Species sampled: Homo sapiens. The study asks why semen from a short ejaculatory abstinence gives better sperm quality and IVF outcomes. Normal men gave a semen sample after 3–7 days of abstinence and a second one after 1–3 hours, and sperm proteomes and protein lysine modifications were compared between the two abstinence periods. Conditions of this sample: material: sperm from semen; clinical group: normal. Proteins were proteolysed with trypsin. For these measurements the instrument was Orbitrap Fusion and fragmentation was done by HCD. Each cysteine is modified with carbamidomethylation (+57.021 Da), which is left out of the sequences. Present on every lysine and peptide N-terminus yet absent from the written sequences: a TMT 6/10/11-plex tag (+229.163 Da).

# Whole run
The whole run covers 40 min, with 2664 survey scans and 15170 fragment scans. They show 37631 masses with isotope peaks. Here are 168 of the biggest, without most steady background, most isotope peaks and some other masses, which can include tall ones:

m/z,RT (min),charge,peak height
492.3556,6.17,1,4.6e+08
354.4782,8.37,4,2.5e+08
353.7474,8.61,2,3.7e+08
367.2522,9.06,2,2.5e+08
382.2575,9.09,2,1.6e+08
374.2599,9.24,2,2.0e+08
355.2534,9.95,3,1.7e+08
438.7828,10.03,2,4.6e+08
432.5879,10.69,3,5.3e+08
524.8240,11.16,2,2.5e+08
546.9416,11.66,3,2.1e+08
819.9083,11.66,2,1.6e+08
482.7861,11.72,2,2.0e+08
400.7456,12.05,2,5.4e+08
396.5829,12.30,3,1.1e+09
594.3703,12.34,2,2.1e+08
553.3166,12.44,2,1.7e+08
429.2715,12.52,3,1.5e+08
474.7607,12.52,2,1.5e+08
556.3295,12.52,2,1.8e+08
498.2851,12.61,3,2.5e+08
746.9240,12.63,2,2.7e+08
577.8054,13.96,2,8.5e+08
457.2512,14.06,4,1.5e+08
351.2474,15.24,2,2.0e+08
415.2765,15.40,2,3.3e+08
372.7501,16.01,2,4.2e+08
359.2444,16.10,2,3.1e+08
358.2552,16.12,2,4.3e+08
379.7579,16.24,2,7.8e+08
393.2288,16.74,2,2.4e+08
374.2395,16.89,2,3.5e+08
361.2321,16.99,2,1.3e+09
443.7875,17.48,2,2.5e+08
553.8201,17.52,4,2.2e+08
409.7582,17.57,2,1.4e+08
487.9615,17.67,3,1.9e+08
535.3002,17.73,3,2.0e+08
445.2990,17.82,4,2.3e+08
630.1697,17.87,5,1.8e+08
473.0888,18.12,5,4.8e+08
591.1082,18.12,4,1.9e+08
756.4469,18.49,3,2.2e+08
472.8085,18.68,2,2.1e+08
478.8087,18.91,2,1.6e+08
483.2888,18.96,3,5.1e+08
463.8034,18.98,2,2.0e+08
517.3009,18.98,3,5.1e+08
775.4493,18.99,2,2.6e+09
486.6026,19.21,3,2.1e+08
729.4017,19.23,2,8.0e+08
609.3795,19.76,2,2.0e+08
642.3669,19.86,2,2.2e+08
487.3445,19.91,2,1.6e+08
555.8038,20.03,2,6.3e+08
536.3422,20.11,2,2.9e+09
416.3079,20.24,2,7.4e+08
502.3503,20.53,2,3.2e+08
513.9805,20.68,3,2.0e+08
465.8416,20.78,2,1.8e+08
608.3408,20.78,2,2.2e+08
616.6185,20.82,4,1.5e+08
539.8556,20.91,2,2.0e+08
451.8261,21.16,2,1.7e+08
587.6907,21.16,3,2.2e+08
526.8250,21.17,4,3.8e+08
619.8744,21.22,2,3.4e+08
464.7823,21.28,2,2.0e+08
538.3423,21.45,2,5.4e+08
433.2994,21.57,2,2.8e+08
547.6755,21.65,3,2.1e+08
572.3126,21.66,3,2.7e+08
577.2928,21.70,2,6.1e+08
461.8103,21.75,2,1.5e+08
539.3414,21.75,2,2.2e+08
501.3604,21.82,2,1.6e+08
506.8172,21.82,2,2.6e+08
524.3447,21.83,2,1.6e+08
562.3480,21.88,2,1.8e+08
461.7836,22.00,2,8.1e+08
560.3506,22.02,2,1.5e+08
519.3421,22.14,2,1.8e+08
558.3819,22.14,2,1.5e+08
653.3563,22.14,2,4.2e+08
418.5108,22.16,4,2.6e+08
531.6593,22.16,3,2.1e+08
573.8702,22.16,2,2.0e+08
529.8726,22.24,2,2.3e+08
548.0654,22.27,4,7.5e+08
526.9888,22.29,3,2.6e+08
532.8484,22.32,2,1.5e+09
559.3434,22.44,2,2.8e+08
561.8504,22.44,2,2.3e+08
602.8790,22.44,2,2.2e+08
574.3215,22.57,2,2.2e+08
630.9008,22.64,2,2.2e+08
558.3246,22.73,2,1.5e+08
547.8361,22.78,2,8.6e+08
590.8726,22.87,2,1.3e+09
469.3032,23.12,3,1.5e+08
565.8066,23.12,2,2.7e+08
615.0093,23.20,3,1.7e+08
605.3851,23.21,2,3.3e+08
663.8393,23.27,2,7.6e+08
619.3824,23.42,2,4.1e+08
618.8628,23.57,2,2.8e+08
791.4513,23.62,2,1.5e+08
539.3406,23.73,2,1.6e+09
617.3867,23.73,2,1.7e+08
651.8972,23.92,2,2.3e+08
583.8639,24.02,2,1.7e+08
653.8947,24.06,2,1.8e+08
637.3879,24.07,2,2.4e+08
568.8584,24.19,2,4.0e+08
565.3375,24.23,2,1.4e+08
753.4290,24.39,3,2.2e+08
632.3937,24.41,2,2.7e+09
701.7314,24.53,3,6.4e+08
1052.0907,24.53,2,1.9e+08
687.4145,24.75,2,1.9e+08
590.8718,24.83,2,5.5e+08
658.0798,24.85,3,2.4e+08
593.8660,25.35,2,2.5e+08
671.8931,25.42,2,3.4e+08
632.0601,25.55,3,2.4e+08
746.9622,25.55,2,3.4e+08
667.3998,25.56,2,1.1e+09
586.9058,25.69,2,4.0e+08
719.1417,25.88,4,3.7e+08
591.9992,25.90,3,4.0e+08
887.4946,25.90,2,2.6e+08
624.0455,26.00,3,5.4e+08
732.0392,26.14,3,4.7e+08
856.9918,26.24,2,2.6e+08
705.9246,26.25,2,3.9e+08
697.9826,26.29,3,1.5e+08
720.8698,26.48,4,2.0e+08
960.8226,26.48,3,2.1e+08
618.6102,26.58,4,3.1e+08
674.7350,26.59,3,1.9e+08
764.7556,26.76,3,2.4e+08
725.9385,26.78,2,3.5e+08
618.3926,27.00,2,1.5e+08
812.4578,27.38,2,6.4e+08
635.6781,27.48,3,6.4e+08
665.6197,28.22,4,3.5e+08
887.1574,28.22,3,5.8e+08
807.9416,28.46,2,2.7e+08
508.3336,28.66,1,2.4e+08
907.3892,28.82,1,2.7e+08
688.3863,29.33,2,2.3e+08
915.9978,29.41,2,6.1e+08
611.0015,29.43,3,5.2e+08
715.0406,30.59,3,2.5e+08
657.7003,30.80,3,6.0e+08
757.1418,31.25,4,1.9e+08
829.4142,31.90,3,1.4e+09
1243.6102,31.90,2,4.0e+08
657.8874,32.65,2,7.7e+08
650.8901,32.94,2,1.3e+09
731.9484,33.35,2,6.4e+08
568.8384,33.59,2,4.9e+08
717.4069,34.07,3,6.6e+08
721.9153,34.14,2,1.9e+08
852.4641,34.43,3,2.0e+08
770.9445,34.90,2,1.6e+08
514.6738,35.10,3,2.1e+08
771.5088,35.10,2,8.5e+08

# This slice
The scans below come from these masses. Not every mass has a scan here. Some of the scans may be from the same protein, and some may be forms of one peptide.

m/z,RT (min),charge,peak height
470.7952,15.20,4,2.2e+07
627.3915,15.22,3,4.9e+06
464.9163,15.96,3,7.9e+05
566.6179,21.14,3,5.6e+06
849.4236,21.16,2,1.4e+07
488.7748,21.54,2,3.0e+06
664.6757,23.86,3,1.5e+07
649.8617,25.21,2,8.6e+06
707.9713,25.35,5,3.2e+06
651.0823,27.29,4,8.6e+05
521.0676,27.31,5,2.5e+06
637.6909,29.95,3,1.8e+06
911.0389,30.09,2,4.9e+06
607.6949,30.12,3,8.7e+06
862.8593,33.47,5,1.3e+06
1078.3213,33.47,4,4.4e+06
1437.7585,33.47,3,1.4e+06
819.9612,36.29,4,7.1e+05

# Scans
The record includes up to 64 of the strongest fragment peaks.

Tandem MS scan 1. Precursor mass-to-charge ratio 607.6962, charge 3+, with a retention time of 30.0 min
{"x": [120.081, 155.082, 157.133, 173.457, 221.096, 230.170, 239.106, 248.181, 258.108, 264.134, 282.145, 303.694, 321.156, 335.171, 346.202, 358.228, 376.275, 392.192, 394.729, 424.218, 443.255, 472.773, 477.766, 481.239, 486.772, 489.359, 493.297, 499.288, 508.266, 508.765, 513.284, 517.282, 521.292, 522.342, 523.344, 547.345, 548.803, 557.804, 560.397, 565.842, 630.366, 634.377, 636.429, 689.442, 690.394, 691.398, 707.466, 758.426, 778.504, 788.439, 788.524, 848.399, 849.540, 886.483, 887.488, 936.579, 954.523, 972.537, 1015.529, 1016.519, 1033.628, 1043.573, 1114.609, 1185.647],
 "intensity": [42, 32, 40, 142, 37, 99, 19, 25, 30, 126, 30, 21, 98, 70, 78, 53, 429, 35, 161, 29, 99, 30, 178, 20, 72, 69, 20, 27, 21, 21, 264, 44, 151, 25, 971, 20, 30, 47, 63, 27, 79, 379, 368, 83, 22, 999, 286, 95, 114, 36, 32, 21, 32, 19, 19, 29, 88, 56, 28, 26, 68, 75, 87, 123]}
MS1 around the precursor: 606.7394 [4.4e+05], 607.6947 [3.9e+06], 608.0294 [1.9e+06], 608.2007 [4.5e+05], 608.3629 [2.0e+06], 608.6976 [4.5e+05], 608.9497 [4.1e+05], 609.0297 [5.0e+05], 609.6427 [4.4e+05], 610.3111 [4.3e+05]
Best match: QYIGPPSAAAIFK
Confidence: almost certain, 99%
From: Pachytene checkpoint protein 2 homolog (TRIP13, Q15645)
Ion assignments: 376.275 y1 | 523.344 y2 | 636.429 y3 | 707.466 y4 | 778.504 y5 | 849.540 y6 | 936.579 y7 | 1033.628 y8 | 565.842 y9^2 | 358.228 b1 | 521.292 b2 | 634.377 b3 | 691.398 b4 | 972.537 b7 | 1043.573 b8 | 1114.609 b9 | 1185.647 b10 | 954.523 b7-18 | 493.297 a2 | 155.082 int GP | 264.134 int PPS-18 | 282.145 int PPS | 424.218 int PPSAA | 120.081 imm(F) | 230.170 cleaved tag

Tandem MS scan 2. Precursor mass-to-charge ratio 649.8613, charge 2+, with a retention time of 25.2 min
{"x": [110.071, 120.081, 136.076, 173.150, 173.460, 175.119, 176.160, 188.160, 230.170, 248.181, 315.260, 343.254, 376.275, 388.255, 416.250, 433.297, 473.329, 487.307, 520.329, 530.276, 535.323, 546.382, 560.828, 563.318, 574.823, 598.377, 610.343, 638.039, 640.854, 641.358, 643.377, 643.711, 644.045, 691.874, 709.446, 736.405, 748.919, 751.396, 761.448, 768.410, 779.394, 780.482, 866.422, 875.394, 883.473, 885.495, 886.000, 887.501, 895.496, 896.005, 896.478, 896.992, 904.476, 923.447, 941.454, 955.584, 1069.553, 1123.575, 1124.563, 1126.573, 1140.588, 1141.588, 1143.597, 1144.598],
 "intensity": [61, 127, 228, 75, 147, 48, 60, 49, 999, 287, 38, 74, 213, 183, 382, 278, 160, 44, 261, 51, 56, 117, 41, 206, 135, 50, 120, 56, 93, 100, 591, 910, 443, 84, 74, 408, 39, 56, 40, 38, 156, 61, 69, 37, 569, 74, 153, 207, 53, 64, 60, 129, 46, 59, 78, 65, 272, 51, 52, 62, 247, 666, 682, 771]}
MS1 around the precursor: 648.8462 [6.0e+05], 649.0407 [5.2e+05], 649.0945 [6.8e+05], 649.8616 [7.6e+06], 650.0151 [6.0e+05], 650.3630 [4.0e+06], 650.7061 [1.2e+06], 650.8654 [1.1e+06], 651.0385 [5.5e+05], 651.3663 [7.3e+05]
Best match: WFSESGK
Confidence: almost certain, 99%
From: Pachytene checkpoint protein 2 homolog (TRIP13, Q15645)
Ion assignments: 376.275 y1 | 433.297 y2 | 520.329 y3 | 736.405 y5 | 883.473 y6 | 416.250 b1 | 563.318 b2 | 779.394 b4 | 866.422 b5 | 923.447 b6 | 388.255 a1 | 535.323 a2 | 751.396 a4 | 640.854 precursor-18^2 | 120.081 imm(F) | 230.170 cleaved tag | 641.358 precursor-18^2 M+1

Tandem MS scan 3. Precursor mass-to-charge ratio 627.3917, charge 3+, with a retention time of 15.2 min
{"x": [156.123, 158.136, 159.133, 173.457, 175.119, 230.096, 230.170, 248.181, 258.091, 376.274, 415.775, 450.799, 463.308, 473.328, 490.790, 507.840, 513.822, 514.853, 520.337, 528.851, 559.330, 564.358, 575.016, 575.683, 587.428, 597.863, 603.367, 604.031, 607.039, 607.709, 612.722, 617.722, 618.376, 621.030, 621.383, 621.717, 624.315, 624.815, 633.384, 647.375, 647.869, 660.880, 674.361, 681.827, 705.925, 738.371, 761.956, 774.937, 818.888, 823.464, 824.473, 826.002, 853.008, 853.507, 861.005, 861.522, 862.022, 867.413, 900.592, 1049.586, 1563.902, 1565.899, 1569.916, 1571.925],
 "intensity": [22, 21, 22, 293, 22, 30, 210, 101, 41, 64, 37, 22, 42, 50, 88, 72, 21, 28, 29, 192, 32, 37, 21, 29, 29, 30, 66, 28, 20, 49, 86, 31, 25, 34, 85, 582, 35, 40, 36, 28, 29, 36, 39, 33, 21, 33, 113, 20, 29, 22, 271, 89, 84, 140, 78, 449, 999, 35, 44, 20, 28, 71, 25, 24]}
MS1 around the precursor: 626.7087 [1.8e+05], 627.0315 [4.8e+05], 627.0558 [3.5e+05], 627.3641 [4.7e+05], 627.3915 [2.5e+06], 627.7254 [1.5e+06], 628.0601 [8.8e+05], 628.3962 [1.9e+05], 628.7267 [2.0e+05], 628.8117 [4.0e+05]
Best match: KALERPYTSK
Confidence: almost certain, 99%
From: N-acetylneuraminate-9-phosphate synthase (NANS, Q9NR45)
Ion assignments: 376.274 y1 | 463.308 y2 | 564.358 y3 | 824.473 y5 | 490.790 y6^2 | 647.375 y9^2 | 587.428 b1 | 900.592 b4 | 450.799 b4^2 | 528.851 b5^2 | 520.337 b5-17^2 | 621.383 precursor-18^3 | 621.717 precursor-17^3 | 230.170 cleaved tag

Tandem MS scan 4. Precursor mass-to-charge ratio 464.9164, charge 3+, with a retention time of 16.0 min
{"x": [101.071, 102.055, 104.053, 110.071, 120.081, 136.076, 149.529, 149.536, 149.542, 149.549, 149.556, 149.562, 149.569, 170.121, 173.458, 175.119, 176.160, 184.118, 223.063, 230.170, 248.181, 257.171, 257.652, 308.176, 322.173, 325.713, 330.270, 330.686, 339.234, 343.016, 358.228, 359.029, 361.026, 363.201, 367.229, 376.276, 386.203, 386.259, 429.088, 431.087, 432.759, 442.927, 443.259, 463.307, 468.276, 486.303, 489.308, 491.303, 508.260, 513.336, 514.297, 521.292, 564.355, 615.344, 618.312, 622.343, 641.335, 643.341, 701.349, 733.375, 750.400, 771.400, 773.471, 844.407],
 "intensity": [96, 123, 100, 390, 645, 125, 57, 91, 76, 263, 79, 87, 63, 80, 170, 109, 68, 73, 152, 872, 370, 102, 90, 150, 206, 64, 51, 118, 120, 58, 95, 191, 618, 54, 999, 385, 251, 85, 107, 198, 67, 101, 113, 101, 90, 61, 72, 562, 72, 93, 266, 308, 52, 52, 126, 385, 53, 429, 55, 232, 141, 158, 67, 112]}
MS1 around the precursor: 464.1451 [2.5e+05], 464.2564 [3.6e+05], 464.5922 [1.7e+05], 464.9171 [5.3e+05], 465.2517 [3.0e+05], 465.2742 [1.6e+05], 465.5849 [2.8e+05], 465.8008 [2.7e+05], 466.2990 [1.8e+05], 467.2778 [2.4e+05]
Best match: HFEQMKD
Confidence: highly likely, 90%
From: Adenosylhomocysteinase (AHCY, P23526)
Ion assignments: 491.303 y2 | 622.343 y3 | 750.400 y4 | 367.229 b1 | 184.118 b1^2 | 514.297 b2 | 257.652 b2^2 | 643.341 b3 | 322.173 b3^2 | 771.400 b4 | 386.203 b4^2 | 733.375 y4-17 | 339.234 a1 | 486.303 a2 | 615.344 a3 | 489.308 int MK | 101.071 imm(Q) | 102.055 imm(E) | 104.053 imm(M) | 110.071 imm(H) | 120.081 imm(F) | 230.170 cleaved tag

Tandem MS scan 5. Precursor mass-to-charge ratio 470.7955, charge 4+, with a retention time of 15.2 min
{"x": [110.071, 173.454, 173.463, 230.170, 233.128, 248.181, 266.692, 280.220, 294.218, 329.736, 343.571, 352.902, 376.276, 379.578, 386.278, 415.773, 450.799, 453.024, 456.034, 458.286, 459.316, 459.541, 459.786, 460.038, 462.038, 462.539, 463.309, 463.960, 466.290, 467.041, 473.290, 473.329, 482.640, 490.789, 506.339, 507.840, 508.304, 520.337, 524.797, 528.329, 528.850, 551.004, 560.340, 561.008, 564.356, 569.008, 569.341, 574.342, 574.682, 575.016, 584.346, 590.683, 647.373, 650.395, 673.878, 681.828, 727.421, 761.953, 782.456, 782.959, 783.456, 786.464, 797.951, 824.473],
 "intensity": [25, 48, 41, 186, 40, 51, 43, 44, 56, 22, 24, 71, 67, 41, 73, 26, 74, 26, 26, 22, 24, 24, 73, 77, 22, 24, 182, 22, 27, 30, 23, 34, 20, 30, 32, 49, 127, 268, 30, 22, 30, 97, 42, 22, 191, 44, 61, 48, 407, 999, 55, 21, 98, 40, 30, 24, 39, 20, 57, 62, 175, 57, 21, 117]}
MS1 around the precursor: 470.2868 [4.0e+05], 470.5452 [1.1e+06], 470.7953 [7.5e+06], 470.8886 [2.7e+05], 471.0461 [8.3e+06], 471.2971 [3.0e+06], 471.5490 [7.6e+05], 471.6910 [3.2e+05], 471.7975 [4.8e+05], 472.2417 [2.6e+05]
Same neutral mass as scan 3, in a different charge state and at about the same time. The peaks in common include that scan's b4^2, b5^2, y1, y2, y3, y5, y6^2 and y9^2.
Best match: KALERPYTSK
Confidence: almost certain, 99%
From: N-acetylneuraminate-9-phosphate synthase (NANS, Q9NR45)
Ion assignments: 376.276 y1 | 463.309 y2 | 564.356 y3 | 727.421 y4 | 824.473 y5 | 490.789 y6^2 | 647.373 y9^2 | 294.218 b1^2 | 329.736 b2^2 | 386.278 b3^2 | 450.799 b4^2 | 528.850 b5^2 | 352.902 b5^3 | 473.290 b8^3 | 520.337 b5-17^2 | 650.395 b7-17^2 | 466.290 precursor-18^4 | 230.170 cleaved tag

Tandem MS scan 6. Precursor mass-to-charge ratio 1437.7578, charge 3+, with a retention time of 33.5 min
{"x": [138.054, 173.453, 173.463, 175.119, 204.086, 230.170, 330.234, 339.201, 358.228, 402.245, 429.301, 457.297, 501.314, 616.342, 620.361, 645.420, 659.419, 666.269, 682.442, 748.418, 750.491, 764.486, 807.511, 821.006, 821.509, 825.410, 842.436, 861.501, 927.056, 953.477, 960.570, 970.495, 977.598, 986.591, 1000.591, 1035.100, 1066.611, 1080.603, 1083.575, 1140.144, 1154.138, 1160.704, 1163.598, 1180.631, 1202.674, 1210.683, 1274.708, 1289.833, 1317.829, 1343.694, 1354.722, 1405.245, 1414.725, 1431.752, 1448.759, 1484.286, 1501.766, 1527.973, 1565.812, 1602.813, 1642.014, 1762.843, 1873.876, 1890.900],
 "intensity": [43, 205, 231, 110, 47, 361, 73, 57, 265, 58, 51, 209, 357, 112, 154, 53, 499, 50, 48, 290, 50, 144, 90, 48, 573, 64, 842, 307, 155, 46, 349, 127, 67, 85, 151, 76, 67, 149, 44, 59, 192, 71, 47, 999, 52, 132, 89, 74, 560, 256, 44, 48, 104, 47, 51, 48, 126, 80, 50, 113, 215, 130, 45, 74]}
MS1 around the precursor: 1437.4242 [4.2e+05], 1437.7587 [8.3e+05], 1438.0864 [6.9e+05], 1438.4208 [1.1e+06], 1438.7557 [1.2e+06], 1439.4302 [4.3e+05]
Best match: QVYQIVKPLNPNFCFLQCTSAYPLQPEDVNLR picked at isotope +1
Confidence: almost certain, 99%
From: N-acetylneuraminate-9-phosphate synthase (NANS, Q9NR45)
Ion assignments: 175.119 y1 | 402.245 y3 | 501.314 y4 | 616.342 y5 | 842.436 y7 | 970.495 y8 | 1083.575 y9 | 1180.631 y10 | 1343.694 y11 | 1414.725 y12 | 1501.766 y13 | 1602.813 y14 | 1762.843 y15 | 1890.900 y16 | 358.228 b1 | 457.297 b2 | 620.361 b3 | 748.418 b4 | 861.501 b5 | 960.570 b6 | 1317.829 b7 | 659.419 b7^2 | 1527.973 b9 | 764.486 b9^2 | 1642.014 b10 | 821.509 b10^2 | 927.056 b12^2 | 1000.591 b13^2 | 1080.603 b14^2 | 1154.138 b15^2 | 1210.683 b16^2 | 1274.708 b17^2 | 1354.722 b18^2 | 1405.245 b19^2 | 1448.759 b20^2 | 1484.286 b21^2 | 1565.812 b22^2 | 825.410 y7-17 | 953.477 y8-17 | 1163.598 y10-17 | 1873.876 y16-17 | 330.234 a1 | 429.301 a2 | 1289.833 a7 | 1431.752 precursor-17^3 | 339.201 int PLQ | 666.269 int PNFCF | 682.442 int KPLN | 230.170 cleaved tag

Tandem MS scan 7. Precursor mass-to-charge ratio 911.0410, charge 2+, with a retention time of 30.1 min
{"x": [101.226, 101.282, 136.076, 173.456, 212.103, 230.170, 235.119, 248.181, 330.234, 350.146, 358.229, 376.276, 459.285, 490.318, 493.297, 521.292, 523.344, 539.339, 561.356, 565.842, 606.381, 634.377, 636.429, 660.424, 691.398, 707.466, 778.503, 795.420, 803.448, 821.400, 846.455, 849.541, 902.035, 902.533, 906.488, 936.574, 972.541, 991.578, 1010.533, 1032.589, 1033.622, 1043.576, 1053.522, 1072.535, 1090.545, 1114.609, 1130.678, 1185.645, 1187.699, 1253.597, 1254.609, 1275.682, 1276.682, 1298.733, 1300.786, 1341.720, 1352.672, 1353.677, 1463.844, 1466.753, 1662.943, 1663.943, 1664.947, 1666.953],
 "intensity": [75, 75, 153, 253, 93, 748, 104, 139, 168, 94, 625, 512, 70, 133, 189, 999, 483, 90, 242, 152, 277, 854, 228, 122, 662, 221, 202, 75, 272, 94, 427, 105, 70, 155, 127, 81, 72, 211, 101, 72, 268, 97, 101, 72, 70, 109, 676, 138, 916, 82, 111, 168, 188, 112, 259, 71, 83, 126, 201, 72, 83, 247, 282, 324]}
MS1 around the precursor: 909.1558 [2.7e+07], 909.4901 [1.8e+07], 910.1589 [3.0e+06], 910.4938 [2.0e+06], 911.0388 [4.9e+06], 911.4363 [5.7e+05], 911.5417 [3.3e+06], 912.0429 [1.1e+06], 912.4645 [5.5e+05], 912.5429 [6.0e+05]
The same neutral mass as scan 1, at another charge and at about the same time. The peaks in common include that scan's y2, y3, y4, y5, y6, y7, y8 and y9^2.
Best match: QYIGPPSAAAIFK
Confidence: almost certain, 99%
From: Pachytene checkpoint protein 2 homolog (TRIP13, Q15645)
Ion assignments: 376.276 y1 | 523.344 y2 | 636.429 y3 | 707.466 y4 | 778.503 y5 | 849.541 y6 | 936.574 y7 | 1033.622 y8 | 1130.678 y9 | 565.842 y9^2 | 1187.699 y10 | 1300.786 y11 | 1463.844 y12 | 358.229 b1 | 521.292 b2 | 634.377 b3 | 691.398 b4 | 972.541 b7 | 1043.576 b8 | 1114.609 b9 | 1185.645 b10 | 1298.733 b11 | 330.234 a1 | 493.297 a2 | 606.381 a3 | 902.035 precursor-18^2 | 902.533 precursor-17^2 | 136.076 imm(Y) | 230.170 cleaved tag

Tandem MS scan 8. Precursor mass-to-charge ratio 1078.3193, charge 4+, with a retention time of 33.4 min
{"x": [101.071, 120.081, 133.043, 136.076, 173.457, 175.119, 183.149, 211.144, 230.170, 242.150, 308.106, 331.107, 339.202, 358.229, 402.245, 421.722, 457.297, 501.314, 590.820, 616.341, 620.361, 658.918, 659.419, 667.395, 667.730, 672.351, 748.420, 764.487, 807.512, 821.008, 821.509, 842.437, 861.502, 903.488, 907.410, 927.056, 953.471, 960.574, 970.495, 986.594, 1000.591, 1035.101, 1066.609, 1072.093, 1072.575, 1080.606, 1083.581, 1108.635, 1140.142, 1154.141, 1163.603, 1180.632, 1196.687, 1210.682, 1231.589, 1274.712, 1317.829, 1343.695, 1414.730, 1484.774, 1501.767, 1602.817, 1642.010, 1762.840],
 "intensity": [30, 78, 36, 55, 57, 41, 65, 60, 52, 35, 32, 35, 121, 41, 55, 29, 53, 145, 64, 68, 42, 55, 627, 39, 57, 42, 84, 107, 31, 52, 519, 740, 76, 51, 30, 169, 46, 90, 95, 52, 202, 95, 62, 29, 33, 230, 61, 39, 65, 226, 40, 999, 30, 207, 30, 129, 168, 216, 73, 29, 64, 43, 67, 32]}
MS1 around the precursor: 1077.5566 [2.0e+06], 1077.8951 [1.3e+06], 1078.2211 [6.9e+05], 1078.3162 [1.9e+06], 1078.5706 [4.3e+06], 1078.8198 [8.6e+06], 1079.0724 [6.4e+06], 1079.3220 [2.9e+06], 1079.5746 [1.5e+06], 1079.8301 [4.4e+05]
Best match: QVYQIVKPLNPNFCFLQCTSAYPLQPEDVNLR
Confidence: almost certain, 99%
From: N-acetylneuraminate-9-phosphate synthase (NANS, Q9NR45)
Ion assignments: 175.119 y1 | 402.245 y3 | 501.314 y4 | 616.341 y5 | 842.437 y7 | 421.722 y7^2 | 970.495 y8 | 1083.581 y9 | 1180.632 y10 | 590.820 y10^2 | 1343.695 y11 | 672.351 y11^2 | 1414.730 y12 | 1501.767 y13 | 1602.817 y14 | 1762.840 y15 | 358.229 b1 | 457.297 b2 | 620.361 b3 | 748.420 b4 | 861.502 b5 | 960.574 b6 | 1317.829 b7 | 659.419 b7^2 | 764.487 b9^2 | 1642.010 b10 | 821.509 b10^2 | 927.056 b12^2 | 1000.591 b13^2 | 1080.606 b14^2 | 1154.141 b15^2 | 1210.682 b16^2 | 1274.712 b17^2 | 953.471 y8-17 | 1163.603 y10-17 | 1072.093 b14-17^2 | 183.149 int PL-28 | 211.144 int PL | 242.150 int QI | 308.106 int FC | 339.202 int PLQ | 101.071 imm(Q) | 120.081 imm(F) | 133.043 imm(C(cam)) | 136.076 imm(Y) | 230.170 cleaved tag

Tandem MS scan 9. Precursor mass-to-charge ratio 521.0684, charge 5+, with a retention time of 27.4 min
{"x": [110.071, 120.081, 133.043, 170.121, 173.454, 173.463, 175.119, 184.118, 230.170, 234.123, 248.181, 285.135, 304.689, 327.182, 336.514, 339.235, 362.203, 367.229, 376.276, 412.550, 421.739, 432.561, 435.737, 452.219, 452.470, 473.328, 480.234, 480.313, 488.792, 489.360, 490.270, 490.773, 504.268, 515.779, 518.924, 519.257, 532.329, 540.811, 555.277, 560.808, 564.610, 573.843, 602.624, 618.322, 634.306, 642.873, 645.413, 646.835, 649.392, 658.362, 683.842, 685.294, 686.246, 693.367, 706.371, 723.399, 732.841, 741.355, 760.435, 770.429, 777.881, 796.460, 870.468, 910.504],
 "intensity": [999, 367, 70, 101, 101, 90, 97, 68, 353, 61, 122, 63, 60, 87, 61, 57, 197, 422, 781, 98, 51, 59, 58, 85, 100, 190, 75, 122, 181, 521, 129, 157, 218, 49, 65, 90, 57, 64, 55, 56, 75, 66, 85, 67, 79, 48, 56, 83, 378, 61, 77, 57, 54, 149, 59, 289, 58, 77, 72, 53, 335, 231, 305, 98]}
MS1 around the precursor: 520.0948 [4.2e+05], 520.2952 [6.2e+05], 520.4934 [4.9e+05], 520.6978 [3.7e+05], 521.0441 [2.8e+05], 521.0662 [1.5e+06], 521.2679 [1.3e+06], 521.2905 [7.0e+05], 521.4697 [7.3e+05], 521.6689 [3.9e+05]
Best match: HLQDFHLN[Deamidated]GFDHNFCLK
Confidence: almost certain, 99%
From: Galactose mutarotase (GALM, Q96C23)
Ion assignments: 376.276 y1 | 489.360 y2 | 649.392 y3 | 796.460 y4 | 910.504 y5 | 683.842 y9^2 | 741.355 y10^2 | 367.229 b1 | 184.118 b1^2 | 480.313 b2 | 304.689 b3^2 | 723.399 b4 | 362.203 b4^2 | 870.468 b5 | 435.737 b5^2 | 504.268 b6^2 | 336.514 b6^3 | 560.808 b7^2 | 618.322 b8^2 | 412.550 b8^3 | 646.835 b9^2 | 777.881 b11^2 | 518.924 b11^3 | 564.610 b12^3 | 602.624 b13^3 | 732.841 y10-17^2 | 706.371 b4-17 | 339.235 a1 | 285.135 int FH | 110.071 imm(H) | 120.081 imm(F) | 133.043 imm(C(cam)) | 230.170 cleaved tag | 519.257 b11^3 M+1

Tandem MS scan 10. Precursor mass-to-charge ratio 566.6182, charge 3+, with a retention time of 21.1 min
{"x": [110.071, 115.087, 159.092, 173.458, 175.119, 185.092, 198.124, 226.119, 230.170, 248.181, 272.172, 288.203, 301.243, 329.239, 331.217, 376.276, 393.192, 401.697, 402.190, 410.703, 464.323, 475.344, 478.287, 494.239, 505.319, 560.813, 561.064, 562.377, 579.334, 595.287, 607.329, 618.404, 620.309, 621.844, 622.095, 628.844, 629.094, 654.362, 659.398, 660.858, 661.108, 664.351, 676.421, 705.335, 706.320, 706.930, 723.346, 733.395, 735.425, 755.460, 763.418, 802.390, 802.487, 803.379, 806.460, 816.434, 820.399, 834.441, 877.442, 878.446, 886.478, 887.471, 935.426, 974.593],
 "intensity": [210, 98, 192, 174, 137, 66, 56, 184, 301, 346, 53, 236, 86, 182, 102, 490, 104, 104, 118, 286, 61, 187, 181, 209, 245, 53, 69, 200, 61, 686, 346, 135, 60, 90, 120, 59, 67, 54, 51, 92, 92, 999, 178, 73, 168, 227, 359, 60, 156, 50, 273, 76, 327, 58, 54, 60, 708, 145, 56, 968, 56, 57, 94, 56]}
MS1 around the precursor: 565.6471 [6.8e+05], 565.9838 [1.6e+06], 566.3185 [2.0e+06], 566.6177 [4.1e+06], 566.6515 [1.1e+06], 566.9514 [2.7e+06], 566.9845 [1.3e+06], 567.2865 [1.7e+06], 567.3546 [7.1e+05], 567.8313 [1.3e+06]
Best match: TFEGVDPQTTSMR
Confidence: almost certain, 99%
From: Rab GDP dissociation inhibitor alpha (GDI1, P31150)
Ion assignments: 175.119 y1 | 393.192 y3 | 494.239 y4 | 595.287 y5 | 723.346 y6 | 820.399 y7 | 410.703 y7^2 | 935.426 y8 | 331.217 b1 | 478.287 b2 | 607.329 b3 | 664.351 b4 | 763.418 b5 | 878.446 b6 | 705.335 y6-18 | 706.320 y6-17 | 802.390 y7-18 | 803.379 y7-17 | 401.697 y7-18^2 | 402.190 y7-17^2 | 579.334 a3 | 735.425 a5 | 198.124 int PQ-28 | 226.119 int PQ | 230.170 cleaved tag

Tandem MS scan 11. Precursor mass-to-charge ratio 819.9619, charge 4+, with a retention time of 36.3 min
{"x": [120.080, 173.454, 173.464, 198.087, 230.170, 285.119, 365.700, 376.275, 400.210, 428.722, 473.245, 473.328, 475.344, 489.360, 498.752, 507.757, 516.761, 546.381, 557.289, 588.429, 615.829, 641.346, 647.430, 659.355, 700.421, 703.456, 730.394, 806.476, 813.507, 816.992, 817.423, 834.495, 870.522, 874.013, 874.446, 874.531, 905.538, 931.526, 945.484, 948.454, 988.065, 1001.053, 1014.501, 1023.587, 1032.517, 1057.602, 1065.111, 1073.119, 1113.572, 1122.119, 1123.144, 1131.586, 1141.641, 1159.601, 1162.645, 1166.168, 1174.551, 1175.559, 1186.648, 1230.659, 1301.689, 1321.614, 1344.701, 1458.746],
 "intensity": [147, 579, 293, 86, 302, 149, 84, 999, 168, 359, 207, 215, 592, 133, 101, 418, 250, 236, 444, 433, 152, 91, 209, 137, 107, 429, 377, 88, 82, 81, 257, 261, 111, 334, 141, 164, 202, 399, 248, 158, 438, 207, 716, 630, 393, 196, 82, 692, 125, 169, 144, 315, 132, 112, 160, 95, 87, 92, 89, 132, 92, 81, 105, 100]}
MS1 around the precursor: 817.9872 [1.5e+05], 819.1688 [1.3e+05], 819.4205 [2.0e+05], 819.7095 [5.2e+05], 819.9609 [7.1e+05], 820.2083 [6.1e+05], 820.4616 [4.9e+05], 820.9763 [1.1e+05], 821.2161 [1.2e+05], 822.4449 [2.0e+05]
Best match: LDNSASGASVVAIDNKIEQAMDLVK picked at isotope +1
Confidence: almost certain, 99%
From: TSC22 domain family protein 3 (TSC22D3, Q99576)
Ion assignments: 376.275 y1 | 475.344 y2 | 588.429 y3 | 703.456 y4 | 834.495 y5 | 905.538 y6 | 816.992 y10^2 | 874.013 y11^2 | 931.526 y12^2 | 988.065 y13^2 | 1023.587 y14^2 | 1073.119 y15^2 | 1166.168 y17^2 | 659.355 b4 | 730.394 b5 | 817.423 b6 | 874.446 b7 | 945.484 b8 | 1032.517 b9 | 1131.586 b10 | 1230.659 b11 | 1301.689 b12 | 1001.053 b16^2 | 1057.602 b17^2 | 1122.119 b18^2 | 1344.701 b22^2 | 641.346 b4-18 | 1014.501 b9-18 | 1113.572 b10-18 | 700.421 int IDNK | 230.170 cleaved tag

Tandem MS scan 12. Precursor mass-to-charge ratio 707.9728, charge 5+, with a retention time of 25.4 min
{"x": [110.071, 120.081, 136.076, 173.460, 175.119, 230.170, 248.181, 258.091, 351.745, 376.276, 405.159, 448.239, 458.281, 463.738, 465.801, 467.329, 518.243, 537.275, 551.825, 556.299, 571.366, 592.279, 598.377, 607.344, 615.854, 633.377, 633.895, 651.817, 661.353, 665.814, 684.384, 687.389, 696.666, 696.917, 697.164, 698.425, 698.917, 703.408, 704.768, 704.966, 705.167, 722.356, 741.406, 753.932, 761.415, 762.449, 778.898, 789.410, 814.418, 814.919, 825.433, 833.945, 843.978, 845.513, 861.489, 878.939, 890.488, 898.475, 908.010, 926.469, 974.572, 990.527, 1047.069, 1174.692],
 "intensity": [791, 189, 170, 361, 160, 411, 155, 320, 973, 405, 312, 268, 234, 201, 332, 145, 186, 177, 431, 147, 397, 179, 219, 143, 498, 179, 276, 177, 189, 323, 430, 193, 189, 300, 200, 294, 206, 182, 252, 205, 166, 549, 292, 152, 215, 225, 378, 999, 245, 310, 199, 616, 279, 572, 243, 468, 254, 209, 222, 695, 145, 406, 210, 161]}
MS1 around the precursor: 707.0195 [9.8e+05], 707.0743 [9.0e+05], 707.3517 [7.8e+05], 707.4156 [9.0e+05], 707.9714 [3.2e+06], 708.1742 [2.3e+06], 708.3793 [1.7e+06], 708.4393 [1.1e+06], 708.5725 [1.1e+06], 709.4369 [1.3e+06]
Best match: W[Dioxidation]VGGQHPCFIIAEIGQNHQGDLDVAKR
Confidence: highly likely, 90%
From: N-acetylneuraminate-9-phosphate synthase (NANS, Q9NR45)
Ion assignments: 175.119 y1 | 351.745 y4^2 | 465.801 y6^2 | 551.825 y8^2 | 615.854 y9^2 | 684.384 y10^2 | 741.406 y11^2 | 833.945 y13^2 | 556.299 y13^3 | 890.488 y14^2 | 990.527 y16^2 | 1047.069 y17^2 | 448.239 b1 | 661.353 b4 | 789.410 b5 | 926.469 b6 | 463.738 b6^2 | 592.279 b8^2 | 665.814 b9^2 | 722.356 b10^2 | 778.898 b11^2 | 814.418 b12^2 | 878.939 b13^2 | 607.344 y9-17^2 | 825.433 y13-17^2 | 761.415 a5 | 898.475 a6 | 258.091 int PC | 405.159 int PCF | 518.243 int PCFI | 110.071 imm(H) | 120.081 imm(F) | 230.170 cleaved tag | 814.919 b12^2 M+1

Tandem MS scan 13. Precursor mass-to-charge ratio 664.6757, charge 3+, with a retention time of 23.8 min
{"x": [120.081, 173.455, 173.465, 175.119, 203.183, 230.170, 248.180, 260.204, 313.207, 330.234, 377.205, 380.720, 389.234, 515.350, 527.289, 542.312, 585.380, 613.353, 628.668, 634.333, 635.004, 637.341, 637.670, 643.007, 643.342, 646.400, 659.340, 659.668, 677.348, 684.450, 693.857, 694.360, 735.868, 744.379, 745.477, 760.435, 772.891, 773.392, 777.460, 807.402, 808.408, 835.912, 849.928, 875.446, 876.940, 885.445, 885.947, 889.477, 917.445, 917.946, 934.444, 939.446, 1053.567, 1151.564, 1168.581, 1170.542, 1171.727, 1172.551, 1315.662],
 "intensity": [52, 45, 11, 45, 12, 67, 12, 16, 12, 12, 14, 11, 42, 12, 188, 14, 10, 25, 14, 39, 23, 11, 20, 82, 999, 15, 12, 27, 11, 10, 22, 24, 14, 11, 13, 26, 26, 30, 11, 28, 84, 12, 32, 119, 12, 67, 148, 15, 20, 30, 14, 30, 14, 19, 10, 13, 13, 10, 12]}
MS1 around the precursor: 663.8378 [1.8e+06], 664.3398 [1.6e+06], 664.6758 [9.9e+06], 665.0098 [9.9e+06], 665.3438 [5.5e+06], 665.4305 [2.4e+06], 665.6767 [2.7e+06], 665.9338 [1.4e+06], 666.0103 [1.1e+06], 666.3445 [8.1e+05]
Best match: M[Oxidation]AGTAFDFENMKR
Confidence: almost certain, 99%
From: Rab GDP dissociation inhibitor alpha (GDI1, P31150)
Ion assignments: 175.119 y1 | 777.460 y4 | 389.234 y4^2 | 1053.567 y6 | 527.289 y6^2 | 1315.662 y8 | 693.857 y9^2 | 744.379 y10^2 | 772.891 y11^2 | 808.408 y12^2 | 377.205 b1 | 677.348 b5 | 939.446 b7 | 515.350 y2-17 | 760.435 y4-17 | 380.720 y4-17^2 | 889.477 y5-17 | 1151.564 y7-17 | 735.868 y10-17^2 | 542.312 b4-64 | 613.353 b5-64 | 659.340 b5-18 | 875.446 b7-64 | 643.342 precursor-64^3 | 120.081 imm(F) | 230.170 cleaved tag | 694.360 y9^2 M+1 | 773.392 y11^2 M+1

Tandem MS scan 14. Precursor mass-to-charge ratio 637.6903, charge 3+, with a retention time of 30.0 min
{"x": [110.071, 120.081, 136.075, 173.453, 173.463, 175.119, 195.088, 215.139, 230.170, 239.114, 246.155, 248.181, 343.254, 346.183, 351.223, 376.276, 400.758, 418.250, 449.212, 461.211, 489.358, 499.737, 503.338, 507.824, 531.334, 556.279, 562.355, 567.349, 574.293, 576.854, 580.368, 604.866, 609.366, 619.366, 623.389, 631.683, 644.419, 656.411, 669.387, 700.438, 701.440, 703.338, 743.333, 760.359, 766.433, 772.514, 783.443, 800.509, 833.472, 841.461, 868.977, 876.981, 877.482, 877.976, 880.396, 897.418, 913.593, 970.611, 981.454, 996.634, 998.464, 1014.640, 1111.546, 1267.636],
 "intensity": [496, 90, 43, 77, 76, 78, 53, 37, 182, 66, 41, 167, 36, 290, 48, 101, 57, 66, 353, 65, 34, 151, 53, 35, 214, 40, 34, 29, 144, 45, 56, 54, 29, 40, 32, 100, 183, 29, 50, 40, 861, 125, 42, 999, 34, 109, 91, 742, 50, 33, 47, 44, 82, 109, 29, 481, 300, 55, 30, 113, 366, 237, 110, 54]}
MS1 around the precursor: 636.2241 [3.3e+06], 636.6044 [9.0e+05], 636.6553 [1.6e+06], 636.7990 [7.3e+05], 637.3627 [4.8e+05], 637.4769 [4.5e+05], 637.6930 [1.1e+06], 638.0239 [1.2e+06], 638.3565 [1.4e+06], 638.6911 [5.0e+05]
Best match: STLLGVLTHGELDNGR
Confidence: almost certain, 99%
From: GTP-binding protein 1 (GTPBP1, O00178)
Ion assignments: 175.119 y1 | 346.183 y3 | 461.211 y4 | 574.293 y5 | 703.338 y6 | 760.359 y7 | 897.418 y8 | 449.212 y8^2 | 998.464 y9 | 499.737 y9^2 | 1111.546 y10 | 556.279 y10^2 | 1267.636 y12 | 418.250 b2 | 531.334 b3 | 644.419 b4 | 701.440 b5 | 800.509 b6 | 913.593 b7 | 1014.640 b8 | 604.866 b10^2 | 669.387 b11^2 | 783.443 b13^2 | 868.977 b15^2 | 743.333 y7-17 | 880.396 y8-17 | 996.634 b8-18 | 567.349 b9-18^2 | 503.338 a3 | 772.514 a6 | 631.683 precursor-18^3 | 195.088 int HG | 215.139 int TL | 239.114 int TH | 110.071 imm(H) | 230.170 cleaved tag

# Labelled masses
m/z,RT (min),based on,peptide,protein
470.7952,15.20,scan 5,KALERPYTSK,NANS
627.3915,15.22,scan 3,KALERPYTSK,NANS
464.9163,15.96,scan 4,HFEQMKD,AHCY
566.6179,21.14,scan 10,TFEGVDPQTTSMR,GDI1
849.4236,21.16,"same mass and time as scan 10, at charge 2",TFEGVDPQTTSMR,GDI1
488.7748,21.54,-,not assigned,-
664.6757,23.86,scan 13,M[Oxidation]AGTAFDFENMKR,GDI1
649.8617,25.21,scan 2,WFSESGK,TRIP13
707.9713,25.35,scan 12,W[Dioxidation]VGGQHPCFIIAEIGQNHQGDLDVAKR,NANS
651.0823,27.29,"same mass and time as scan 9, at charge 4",HLQDFHLN[Deamidated]GFDHNFCLK,GALM
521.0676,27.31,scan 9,HLQDFHLN[Deamidated]GFDHNFCLK,GALM
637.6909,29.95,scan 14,STLLGVLTHGELDNGR,GTPBP1
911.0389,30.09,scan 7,QYIGPPSAAAIFK,TRIP13
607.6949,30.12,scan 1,QYIGPPSAAAIFK,TRIP13
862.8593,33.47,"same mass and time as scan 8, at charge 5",QVYQIVKPLNPNFCFLQCTSAYPLQPEDVNLR,NANS
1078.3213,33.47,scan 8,QVYQIVKPLNPNFCFLQCTSAYPLQPEDVNLR,NANS
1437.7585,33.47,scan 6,QVYQIVKPLNPNFCFLQCTSAYPLQPEDVNLR picked at isotope +1,NANS
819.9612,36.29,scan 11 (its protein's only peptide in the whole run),LDNSASGASVVAIDNKIEQAMDLVK picked at isotope +1,TSC22D3 (rests on one peptide)

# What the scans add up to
- Scans 1, 2 and 7: 2 peptides of Pachytene checkpoint protein 2 homolog (TRIP13, Q15645). These scans cover residues 221-227 and 317-329 of its 432 residues.
- Scans 3, 5, 6, 8 and 12: 3 peptides of N-acetylneuraminate-9-phosphate synthase (NANS, Q9NR45). These scans cover residues 12-38, 65-74 and 167-198 of its 359 residues.
- Scans 10 and 13: 2 peptides of Rab GDP dissociation inhibitor alpha (GDI1, P31150). These scans cover residues 157-169 and 424-436 of its 447 residues.